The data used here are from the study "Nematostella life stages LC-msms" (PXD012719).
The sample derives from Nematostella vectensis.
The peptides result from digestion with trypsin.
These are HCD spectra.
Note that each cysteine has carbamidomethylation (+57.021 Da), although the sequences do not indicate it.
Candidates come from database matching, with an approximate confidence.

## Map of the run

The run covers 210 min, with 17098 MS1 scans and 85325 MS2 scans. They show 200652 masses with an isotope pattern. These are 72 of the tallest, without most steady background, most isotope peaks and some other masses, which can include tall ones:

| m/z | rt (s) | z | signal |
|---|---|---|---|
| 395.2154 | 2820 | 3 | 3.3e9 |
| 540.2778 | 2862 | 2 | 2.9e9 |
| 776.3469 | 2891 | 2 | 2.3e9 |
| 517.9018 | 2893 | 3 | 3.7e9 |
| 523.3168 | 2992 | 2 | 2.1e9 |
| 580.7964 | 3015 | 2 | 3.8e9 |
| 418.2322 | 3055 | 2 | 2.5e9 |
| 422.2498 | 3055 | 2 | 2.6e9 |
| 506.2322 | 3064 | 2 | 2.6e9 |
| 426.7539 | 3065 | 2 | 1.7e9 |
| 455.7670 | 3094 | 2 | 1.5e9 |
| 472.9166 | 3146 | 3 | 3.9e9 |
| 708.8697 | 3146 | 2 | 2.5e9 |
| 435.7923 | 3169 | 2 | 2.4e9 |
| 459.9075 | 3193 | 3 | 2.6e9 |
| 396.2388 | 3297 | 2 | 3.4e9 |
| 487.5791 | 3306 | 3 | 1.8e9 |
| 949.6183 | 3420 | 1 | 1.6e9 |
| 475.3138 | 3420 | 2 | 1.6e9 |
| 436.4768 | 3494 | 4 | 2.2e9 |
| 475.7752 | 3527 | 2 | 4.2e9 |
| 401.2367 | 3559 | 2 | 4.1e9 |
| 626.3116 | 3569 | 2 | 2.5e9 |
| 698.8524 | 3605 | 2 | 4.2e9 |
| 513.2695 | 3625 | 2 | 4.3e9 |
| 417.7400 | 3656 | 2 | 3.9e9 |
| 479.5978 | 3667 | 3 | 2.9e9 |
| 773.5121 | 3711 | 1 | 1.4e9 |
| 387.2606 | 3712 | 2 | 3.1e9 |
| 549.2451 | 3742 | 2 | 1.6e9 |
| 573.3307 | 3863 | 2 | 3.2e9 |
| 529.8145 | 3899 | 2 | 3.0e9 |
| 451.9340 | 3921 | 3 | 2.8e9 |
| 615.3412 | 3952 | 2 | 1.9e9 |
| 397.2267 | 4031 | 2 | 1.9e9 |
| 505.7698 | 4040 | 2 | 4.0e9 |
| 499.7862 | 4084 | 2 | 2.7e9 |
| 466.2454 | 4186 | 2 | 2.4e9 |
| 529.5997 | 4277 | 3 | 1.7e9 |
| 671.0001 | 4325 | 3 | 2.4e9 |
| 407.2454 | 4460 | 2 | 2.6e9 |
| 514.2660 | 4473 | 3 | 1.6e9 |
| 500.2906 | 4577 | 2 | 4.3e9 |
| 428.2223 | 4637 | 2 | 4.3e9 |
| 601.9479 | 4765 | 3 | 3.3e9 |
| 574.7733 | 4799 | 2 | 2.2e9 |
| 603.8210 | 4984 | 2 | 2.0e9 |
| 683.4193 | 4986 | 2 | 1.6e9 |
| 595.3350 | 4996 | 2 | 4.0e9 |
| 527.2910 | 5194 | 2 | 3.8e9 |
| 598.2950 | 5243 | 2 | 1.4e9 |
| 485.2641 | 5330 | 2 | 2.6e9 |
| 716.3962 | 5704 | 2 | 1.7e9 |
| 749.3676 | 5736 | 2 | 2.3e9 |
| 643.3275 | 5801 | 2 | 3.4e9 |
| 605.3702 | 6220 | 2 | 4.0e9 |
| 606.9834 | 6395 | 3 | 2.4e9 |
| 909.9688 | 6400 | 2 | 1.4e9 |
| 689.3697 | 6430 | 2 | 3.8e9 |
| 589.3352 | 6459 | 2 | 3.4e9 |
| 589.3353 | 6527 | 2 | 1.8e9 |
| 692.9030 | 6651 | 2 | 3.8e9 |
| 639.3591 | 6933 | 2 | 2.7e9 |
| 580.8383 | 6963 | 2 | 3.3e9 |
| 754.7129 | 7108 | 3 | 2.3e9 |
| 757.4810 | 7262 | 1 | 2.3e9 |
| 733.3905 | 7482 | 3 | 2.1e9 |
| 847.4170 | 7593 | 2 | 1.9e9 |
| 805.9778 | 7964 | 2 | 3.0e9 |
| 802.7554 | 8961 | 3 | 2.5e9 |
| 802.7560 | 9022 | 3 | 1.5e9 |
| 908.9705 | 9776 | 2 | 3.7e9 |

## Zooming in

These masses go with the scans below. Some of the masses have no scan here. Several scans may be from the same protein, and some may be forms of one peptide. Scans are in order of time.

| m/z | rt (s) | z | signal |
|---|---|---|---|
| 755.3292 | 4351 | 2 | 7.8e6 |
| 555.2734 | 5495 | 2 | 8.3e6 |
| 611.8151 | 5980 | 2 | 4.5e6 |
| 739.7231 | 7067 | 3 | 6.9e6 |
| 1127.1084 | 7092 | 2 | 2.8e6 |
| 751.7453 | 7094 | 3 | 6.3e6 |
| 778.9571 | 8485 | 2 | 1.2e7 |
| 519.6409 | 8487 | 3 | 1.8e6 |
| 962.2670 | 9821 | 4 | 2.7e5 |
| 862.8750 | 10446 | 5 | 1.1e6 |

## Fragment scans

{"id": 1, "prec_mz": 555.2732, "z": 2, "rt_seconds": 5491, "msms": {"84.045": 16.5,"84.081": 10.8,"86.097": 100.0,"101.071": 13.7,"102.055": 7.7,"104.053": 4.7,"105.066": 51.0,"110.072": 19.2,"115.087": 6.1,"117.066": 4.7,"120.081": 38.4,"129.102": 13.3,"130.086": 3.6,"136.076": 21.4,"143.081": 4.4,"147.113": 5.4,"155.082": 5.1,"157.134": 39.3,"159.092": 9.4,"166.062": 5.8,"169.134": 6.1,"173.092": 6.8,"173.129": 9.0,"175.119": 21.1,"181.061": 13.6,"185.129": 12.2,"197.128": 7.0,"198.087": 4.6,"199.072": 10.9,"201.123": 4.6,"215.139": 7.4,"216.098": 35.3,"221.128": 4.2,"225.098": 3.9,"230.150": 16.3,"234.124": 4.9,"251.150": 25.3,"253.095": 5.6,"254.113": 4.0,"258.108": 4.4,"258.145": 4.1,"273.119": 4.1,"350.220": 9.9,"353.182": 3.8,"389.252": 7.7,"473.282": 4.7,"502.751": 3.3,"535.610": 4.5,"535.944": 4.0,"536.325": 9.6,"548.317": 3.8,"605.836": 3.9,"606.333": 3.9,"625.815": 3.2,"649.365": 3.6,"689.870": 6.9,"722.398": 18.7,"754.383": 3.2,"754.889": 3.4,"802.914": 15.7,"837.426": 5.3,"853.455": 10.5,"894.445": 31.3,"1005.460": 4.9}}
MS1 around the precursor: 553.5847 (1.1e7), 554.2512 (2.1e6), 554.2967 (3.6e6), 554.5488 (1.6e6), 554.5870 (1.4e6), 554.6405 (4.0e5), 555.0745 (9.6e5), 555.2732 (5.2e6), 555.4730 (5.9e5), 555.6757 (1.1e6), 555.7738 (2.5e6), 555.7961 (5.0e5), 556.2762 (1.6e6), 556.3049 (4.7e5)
Suggested sequence: SQGDWFTLR
Match probability: 99%
Protein: Phosphatase PP2A regulatory subunit A/Splicing factor 3B subunit 1-like HEAT repeat domain-containing protein (NEMVEDRAFT_v1g237453, A7SRI7)
Identified fragments:
  175.119 y1
  389.252 y3
  536.325 y4
  722.398 y5
  837.426 y6
  894.445 y7
  216.098 b2
  273.119 b3
  502.751 y8-H2O^2
  198.087 b2-H2O
  199.072 b2-NH3
  84.045 Imm-Q-NH3
  86.097 Imm-L/I
  101.071 Imm-Q
  120.081 Imm-F
  159.092 Imm-W

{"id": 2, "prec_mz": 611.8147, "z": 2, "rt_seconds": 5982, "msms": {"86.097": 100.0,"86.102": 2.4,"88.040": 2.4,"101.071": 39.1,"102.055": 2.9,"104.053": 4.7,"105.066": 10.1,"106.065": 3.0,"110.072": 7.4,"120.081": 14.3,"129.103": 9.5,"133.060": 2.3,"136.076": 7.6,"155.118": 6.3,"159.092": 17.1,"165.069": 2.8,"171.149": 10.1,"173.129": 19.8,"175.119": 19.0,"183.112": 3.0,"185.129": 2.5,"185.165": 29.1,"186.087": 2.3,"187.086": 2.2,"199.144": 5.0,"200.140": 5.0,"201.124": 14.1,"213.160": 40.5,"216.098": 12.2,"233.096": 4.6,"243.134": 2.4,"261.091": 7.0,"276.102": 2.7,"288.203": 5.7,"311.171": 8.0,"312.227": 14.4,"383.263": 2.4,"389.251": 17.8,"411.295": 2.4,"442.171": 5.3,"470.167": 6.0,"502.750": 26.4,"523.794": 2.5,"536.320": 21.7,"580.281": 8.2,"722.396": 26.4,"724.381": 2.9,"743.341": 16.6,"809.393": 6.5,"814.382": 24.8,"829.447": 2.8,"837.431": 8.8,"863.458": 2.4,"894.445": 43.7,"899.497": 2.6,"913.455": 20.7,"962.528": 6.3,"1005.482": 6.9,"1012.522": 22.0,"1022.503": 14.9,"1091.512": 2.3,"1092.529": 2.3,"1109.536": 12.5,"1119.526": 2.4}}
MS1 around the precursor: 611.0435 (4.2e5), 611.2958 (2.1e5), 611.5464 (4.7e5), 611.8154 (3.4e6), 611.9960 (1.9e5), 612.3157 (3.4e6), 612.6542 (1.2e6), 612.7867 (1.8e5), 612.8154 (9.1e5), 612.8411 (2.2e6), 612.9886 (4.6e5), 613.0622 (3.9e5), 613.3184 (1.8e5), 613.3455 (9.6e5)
Against scan 1, the neutral mass is about 113.08 Da heavier. Recurring here: scan 1's y1, y3, y4, y5, y6 and y7.
Suggested sequence: LSQGDWFTLR
Match probability: 99%
Protein: Phosphatase PP2A regulatory subunit A/Splicing factor 3B subunit 1-like HEAT repeat domain-containing protein (NEMVEDRAFT_v1g237453, A7SRI7)
Identified fragments:
  175.119 y1
  288.203 y2
  389.251 y3
  536.320 y4
  722.396 y5
  837.431 y6
  894.445 y7
  1022.503 y8
  1109.536 y9
  201.124 b2
  1005.482 y8-NH3
  502.750 y8-H2O^2
  183.112 b2-H2O
  311.171 b3-H2O
  173.129 a2
  186.087 int. QG
  216.098 int. SQ
  86.097 Imm-L/I
  88.040 Imm-D
  101.071 Imm-Q
  120.081 Imm-F
  159.092 Imm-W

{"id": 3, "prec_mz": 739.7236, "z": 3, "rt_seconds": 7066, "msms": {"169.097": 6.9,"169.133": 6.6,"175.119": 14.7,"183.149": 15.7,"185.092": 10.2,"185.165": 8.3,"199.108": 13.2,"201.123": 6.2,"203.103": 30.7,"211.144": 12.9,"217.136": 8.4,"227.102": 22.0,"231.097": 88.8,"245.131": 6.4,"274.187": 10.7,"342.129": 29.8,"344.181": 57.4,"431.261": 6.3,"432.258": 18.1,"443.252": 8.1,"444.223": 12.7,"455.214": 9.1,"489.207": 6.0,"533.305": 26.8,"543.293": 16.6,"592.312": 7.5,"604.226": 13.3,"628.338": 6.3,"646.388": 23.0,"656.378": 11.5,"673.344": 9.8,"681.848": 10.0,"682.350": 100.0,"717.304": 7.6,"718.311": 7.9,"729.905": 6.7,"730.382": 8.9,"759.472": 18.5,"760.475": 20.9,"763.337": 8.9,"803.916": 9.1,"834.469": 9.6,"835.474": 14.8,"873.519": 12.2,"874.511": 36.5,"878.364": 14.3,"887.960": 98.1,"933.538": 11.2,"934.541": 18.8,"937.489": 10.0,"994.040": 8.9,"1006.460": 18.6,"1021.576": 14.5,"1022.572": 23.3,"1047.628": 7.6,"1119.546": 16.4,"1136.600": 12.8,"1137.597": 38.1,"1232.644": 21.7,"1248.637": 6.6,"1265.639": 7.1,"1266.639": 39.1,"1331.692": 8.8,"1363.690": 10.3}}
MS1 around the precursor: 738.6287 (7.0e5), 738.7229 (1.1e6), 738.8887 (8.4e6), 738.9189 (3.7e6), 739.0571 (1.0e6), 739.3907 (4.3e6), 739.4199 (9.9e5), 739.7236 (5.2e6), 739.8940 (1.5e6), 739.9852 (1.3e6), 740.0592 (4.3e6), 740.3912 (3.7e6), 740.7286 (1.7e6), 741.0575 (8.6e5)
Suggested sequence: TELVPAFQVLLKDCEAEVR
Match probability: 99%
Protein: Phosphatase PP2A regulatory subunit A/Splicing factor 3B subunit 1-like HEAT repeat domain-containing protein (NEMVEDRAFT_v1g237453, A7SRI7)
Identified fragments:
  175.119 y1
  274.187 y2
  763.337 y6
  878.364 y7
  1006.460 y8
  1119.546 y9
  1331.692 y11
  730.382 y12^2
  803.916 y13^2
  887.960 y15^2
  937.489 y16^2
  994.040 y17^2
  231.097 b2
  344.181 b3
  443.252 b4
  203.103 a2
  444.223 int. PAFQ
  543.293 int. PAFQV
  656.378 int. PAFQVL

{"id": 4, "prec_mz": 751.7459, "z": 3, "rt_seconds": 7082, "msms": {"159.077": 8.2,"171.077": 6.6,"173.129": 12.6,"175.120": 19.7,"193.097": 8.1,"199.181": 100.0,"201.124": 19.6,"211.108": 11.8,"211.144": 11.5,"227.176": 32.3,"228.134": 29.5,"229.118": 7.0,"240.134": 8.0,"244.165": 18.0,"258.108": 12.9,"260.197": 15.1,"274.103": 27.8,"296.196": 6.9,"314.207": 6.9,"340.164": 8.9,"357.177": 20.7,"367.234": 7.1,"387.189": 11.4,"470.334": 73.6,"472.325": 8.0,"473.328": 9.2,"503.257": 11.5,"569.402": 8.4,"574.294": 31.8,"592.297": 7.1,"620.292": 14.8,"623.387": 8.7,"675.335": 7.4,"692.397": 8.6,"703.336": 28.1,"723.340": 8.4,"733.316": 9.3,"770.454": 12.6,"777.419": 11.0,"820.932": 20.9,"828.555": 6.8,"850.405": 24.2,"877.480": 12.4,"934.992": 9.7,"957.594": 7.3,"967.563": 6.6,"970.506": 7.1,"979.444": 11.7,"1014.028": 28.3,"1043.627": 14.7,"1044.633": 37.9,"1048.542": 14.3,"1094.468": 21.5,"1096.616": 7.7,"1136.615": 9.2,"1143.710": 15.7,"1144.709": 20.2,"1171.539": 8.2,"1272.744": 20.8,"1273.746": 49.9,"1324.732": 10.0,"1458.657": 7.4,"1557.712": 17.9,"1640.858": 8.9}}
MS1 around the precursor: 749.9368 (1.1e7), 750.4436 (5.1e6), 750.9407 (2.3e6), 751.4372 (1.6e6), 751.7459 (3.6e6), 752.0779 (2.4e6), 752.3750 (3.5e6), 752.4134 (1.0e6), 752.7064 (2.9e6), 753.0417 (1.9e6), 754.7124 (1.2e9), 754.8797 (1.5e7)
Suggested sequence: LISADLSTQDLENHFVPLLK
Match probability: 99%
Protein: Phosphatase PP2A regulatory subunit A/Splicing factor 3B subunit 1-like HEAT repeat domain-containing protein (NEMVEDRAFT_v1g237453, A7SRI7)
Identified fragments:
  260.197 y2
  470.334 y4
  569.402 y5
  1096.616 y9
  1324.732 y11
  777.419 y13^2
  1640.858 y14
  820.932 y14^2
  877.480 y15^2
  934.992 y16^2
  970.506 y17^2
  1014.028 y18^2
  227.176 b2
  314.207 b3
  296.196 b3-H2O
  367.234 b4-H2O
  199.181 a2
  274.103 int. SAD
  357.177 int. QDL
  387.189 int. ISAD
Likely also present: KQPVGLFYDLDEFEANVDR, 3+, precursor 752.37. Ions: y1 175.120, y4 503.257, y5 574.294, b6 623.387, y6 703.336, b7 770.454, y7 850.405, y8 979.444, b9 1048.542, y9 1094.468

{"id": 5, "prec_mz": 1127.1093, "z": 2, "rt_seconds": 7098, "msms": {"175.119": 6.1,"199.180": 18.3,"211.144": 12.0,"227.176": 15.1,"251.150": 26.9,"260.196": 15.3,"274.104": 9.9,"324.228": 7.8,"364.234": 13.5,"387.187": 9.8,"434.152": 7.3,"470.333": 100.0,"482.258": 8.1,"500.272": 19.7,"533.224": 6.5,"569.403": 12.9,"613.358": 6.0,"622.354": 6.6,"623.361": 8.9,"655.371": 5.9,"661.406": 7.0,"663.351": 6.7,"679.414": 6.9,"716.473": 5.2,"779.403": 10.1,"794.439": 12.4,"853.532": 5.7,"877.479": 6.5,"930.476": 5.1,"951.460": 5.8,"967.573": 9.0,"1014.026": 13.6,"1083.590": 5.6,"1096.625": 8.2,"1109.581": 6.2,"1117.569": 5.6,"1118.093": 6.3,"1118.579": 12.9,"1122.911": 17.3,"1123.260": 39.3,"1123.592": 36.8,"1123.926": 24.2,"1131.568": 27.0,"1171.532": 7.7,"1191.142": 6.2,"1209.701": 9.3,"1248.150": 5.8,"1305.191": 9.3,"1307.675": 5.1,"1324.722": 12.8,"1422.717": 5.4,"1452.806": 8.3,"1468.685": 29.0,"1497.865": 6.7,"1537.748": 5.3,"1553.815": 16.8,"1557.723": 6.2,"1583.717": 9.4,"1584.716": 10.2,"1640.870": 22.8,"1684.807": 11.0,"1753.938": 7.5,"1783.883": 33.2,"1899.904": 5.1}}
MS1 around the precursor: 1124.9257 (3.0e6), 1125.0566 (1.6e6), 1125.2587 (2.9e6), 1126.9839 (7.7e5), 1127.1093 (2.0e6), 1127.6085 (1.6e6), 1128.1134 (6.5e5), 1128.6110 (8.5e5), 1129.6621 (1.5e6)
Same neutral mass as scan 4, at another charge and at about the same time. The peaks in common include scan 4's y2, y4, y5, y9, y11, y14, y15^2 and y18^2.
Suggested sequence: LISADLSTQDLENHFVPLLK
Match probability: 99%
Protein: Phosphatase PP2A regulatory subunit A/Splicing factor 3B subunit 1-like HEAT repeat domain-containing protein (NEMVEDRAFT_v1g237453, A7SRI7)
Identified fragments:
  260.196 y2
  470.333 y4
  569.403 y5
  716.473 y6
  853.532 y7
  967.573 y8
  1096.625 y9
  1209.701 y10
  1324.722 y11
  1553.815 y13
  1640.870 y14
  1753.938 y15
  877.479 y15^2
  1014.026 y18^2
  227.176 b2
  500.272 b5
  613.358 b6
  1537.748 b14
  1684.807 b15
  1783.883 b16
  482.258 b5-H2O
  199.180 a2
  1118.093 precursor-H2O^2
  211.144 int. PL
  274.104 int. SAD
  324.228 int. PLL
  387.187 int. ISAD

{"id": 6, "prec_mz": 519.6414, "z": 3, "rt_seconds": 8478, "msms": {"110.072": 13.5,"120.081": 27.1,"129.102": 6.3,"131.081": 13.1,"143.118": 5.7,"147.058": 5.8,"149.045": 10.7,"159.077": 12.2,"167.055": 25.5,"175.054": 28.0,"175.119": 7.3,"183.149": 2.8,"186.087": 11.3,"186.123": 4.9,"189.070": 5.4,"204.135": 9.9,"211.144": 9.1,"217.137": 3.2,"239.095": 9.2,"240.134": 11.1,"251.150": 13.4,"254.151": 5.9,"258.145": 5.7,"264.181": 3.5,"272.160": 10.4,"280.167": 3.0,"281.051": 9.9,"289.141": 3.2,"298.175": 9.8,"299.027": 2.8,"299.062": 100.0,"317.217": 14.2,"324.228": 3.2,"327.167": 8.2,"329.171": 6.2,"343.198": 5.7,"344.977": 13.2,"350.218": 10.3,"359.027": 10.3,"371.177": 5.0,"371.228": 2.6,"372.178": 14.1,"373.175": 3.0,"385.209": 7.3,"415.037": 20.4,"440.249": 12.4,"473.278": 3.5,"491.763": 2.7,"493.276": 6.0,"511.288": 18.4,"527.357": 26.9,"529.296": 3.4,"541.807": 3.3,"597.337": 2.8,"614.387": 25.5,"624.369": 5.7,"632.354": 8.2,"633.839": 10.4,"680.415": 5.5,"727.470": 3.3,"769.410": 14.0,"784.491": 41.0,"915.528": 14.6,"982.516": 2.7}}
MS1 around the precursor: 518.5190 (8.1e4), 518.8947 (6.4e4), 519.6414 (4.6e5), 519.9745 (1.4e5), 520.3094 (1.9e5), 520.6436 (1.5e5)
Suggested sequence: SALASVIMGLSPLLGK
Match probability: 99%
Protein: Phosphatase PP2A regulatory subunit A/Splicing factor 3B subunit 1-like HEAT repeat domain-containing protein (NEMVEDRAFT_v1g237453, A7SRI7)
Identified fragments:
  204.135 y2
  317.217 y3
  527.357 y5
  264.181 y5^2
  614.387 y6
  727.470 y7
  784.491 y8
  915.528 y9
  159.077 b2
  272.160 b3
  343.198 b4
  529.296 b6
  129.102 y1-H2O
  186.123 y2-H2O
  254.151 b3-H2O
  511.288 b6-H2O
  624.369 b7-H2O
  131.081 a2
  240.134 int. ASV-H2O
  258.145 int. ASV
  280.167 int. LSP-H2O
  298.175 int. LSP
  324.228 int. PLL
  371.228 int. LASV
Likely also present: LHVKPSISTFTLGQVNVHNPFVR, 5+, precursor 518.89. Ions: y1 175.119, b2 251.150, b3 350.218, y5 632.354, y6 769.410, y8 982.516

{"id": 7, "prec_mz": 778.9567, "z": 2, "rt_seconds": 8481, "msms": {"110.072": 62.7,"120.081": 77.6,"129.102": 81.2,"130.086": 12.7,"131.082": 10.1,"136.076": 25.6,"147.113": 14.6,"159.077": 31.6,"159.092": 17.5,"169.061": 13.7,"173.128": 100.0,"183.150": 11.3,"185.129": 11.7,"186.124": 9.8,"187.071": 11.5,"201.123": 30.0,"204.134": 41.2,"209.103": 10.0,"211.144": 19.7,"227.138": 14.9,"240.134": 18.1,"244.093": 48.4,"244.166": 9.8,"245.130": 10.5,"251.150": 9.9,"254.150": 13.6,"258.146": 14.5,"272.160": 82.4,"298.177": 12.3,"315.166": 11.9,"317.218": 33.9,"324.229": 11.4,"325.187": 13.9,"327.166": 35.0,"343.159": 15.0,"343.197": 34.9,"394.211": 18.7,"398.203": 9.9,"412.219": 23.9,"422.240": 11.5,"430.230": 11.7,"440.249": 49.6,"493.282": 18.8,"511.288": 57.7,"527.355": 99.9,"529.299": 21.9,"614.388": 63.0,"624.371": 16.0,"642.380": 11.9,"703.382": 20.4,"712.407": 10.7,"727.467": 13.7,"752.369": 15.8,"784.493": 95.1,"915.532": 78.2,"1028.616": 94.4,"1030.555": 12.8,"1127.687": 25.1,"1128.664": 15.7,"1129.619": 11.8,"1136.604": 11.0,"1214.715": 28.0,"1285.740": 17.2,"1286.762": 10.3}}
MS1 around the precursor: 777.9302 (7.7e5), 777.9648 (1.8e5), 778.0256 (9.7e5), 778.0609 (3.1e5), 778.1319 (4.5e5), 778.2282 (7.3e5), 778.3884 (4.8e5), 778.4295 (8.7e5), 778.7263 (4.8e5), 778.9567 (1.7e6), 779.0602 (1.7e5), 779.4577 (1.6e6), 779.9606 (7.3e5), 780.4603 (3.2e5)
The same neutral mass as scan 6, at another charge and at about the same time. The peaks in common include that scan's b6, y2, y3, y5, y6, y7, y8 and y9.
Suggested sequence: SALASVIMGLSPLLGK
Match probability: 99%
Protein: Phosphatase PP2A regulatory subunit A/Splicing factor 3B subunit 1-like HEAT repeat domain-containing protein (NEMVEDRAFT_v1g237453, A7SRI7)
Identified fragments:
  147.113 y1
  204.134 y2
  317.218 y3
  527.355 y5
  614.388 y6
  727.467 y7
  784.493 y8
  915.532 y9
  1028.616 y10
  1127.687 y11
  1214.715 y12
  159.077 b2
  272.160 b3
  343.197 b4
  430.230 b5
  529.299 b6
  642.380 b7
  1030.555 b11
  129.102 y1-H2O
  130.086 y1-NH3
  186.124 y2-H2O
  254.150 b3-H2O
  325.187 b4-H2O
  412.219 b5-H2O
  511.288 b6-H2O
  624.371 b7-H2O
  131.082 a2
  244.166 a3
  173.128 int. LS-CO
  183.150 int. PL-CO
  185.129 int. AL
  201.123 int. LS
  211.144 int. PL
  240.134 int. ASV-H2O
  245.130 int. IM
  258.146 int. ASV
  298.177 int. LSP
  324.229 int. PLL

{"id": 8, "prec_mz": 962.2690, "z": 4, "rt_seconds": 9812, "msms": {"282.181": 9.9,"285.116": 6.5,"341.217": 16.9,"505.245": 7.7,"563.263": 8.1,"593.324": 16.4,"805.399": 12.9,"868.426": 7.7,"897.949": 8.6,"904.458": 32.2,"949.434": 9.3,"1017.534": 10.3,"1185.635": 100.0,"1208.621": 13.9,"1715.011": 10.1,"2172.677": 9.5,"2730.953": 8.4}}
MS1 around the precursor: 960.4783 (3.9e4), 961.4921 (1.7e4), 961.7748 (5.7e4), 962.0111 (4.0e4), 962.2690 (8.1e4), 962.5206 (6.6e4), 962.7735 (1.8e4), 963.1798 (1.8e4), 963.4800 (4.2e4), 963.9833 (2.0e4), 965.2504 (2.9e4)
Suggested sequence: LNIISNLDCVNQVIGVHQLSQSLLPAIVELAEDTK isolated at M+2
Match probability: 45%
Could also be: other, 55%
Protein: Phosphatase PP2A regulatory subunit A/Splicing factor 3B subunit 1-like HEAT repeat domain-containing protein (NEMVEDRAFT_v1g237453, A7SRI7), if the peptide is right
Identified fragments:
  563.263 y5
  805.399 y7
  904.458 y8
  1017.534 y9
  1185.635 y11
  593.324 y11^2
  341.217 b3
  1208.621 b22-NH3^2
  282.181 int. LPA

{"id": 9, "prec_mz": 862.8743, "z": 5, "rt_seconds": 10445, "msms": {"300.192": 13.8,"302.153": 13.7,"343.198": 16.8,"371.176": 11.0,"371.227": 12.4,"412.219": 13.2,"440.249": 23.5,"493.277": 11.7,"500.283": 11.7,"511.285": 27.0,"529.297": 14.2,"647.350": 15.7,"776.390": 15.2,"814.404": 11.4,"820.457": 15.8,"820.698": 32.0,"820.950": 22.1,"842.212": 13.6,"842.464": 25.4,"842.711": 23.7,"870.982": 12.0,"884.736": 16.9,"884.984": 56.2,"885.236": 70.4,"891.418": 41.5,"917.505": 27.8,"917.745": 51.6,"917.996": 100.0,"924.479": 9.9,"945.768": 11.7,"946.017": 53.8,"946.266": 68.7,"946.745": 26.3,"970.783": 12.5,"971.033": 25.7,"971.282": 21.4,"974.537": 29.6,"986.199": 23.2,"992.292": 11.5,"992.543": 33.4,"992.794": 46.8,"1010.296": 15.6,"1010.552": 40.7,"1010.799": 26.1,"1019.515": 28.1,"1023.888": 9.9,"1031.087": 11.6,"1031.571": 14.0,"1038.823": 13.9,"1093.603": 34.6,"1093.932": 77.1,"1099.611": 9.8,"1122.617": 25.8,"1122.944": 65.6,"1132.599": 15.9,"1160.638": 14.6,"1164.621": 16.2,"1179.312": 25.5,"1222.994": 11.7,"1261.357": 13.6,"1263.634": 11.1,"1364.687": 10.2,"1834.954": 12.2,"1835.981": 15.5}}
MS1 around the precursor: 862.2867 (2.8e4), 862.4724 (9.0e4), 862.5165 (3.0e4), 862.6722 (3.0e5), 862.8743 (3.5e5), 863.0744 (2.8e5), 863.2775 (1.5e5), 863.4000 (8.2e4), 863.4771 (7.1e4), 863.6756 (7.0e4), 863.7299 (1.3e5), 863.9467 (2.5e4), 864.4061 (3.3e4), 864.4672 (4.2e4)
Suggested sequence: SALASVIMGLSPLLGKDNTIEHLLPLFLTMLKDEFPEVR isolated at M+2
Match probability: 75%
Could also be: SALASVIMGLSPLLGKDN[Deamidated]TIEHLLPLFLTMLKDEFPEVR isolated at M+1, 15%
Protein: Phosphatase PP2A regulatory subunit A/Splicing factor 3B subunit 1-like HEAT repeat domain-containing protein (NEMVEDRAFT_v1g237453, A7SRI7)
Identified fragments for the first candidate:
  500.283 y4
  647.350 y5
  776.390 y6
  891.418 y7
  1019.515 y8
  1132.599 y9
  1263.634 y10
  1364.687 y11
  1834.954 y15
  917.996 y15^2
  974.537 y16^2
  1031.087 y17^2
  1099.611 y18^2
  1093.603 y28^3
  1122.617 y29^3
  1179.312 y31^3
  1222.994 y32^3
  343.198 b4
  529.297 b6
  412.219 b5-H2O
  511.285 b6-H2O
  300.192 int. SVI
  302.153 int. IMG
  371.227 int. LASV
  493.277 int. IEHL
  1093.932 y28^3 M+1
  1122.944 y29^3 M+1

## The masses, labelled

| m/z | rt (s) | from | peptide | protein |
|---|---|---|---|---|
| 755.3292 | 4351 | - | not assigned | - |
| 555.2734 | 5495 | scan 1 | SQGDWFTLR | Phosphatase PP2A regulatory subunit A/Splicing factor 3B subunit 1-like HEAT repeat domain-containing protein (A7SRI7) |
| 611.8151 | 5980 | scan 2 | LSQGDWFTLR | Phosphatase PP2A regulatory subunit A/Splicing factor 3B subunit 1-like HEAT repeat domain-containing protein (A7SRI7) |
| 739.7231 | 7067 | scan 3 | TELVPAFQVLLKDCEAEVR | Phosphatase PP2A regulatory subunit A/Splicing factor 3B subunit 1-like HEAT repeat domain-containing protein (A7SRI7) |
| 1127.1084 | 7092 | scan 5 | LISADLSTQDLENHFVPLLK | Phosphatase PP2A regulatory subunit A/Splicing factor 3B subunit 1-like HEAT repeat domain-containing protein (A7SRI7) |
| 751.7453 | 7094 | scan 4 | LISADLSTQDLENHFVPLLK | Phosphatase PP2A regulatory subunit A/Splicing factor 3B subunit 1-like HEAT repeat domain-containing protein (A7SRI7) |
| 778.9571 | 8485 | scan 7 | SALASVIMGLSPLLGK | Phosphatase PP2A regulatory subunit A/Splicing factor 3B subunit 1-like HEAT repeat domain-containing protein (A7SRI7) |
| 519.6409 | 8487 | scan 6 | SALASVIMGLSPLLGK | Phosphatase PP2A regulatory subunit A/Splicing factor 3B subunit 1-like HEAT repeat domain-containing protein (A7SRI7) |
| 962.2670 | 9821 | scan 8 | LNIISNLDCVNQVIGVHQLSQSLLPAIVELAEDTK isolated at M+2 (only a guess) | Phosphatase PP2A regulatory subunit A/Splicing factor 3B subunit 1-like HEAT repeat domain-containing protein (A7SRI7), if the peptide is right |
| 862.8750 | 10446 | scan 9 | SALASVIMGLSPLLGKDNTIEHLLPLFLTMLKDEFPEVR isolated at M+2 (uncertain) | Phosphatase PP2A regulatory subunit A/Splicing factor 3B subunit 1-like HEAT repeat domain-containing protein (A7SRI7) |

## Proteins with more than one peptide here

- Scans 1, 2, 3, 4, 5, 6, 7 and 9: 6 peptides of Phosphatase PP2A regulatory subunit A/Splicing factor 3B subunit 1-like HEAT repeat domain-containing protein (NEMVEDRAFT_v1g237453, A7SRI7). These scans cover residues 114-133, 135-144, 281-299 and 343-381 of its 586 residues. Scan 8 may belong here too.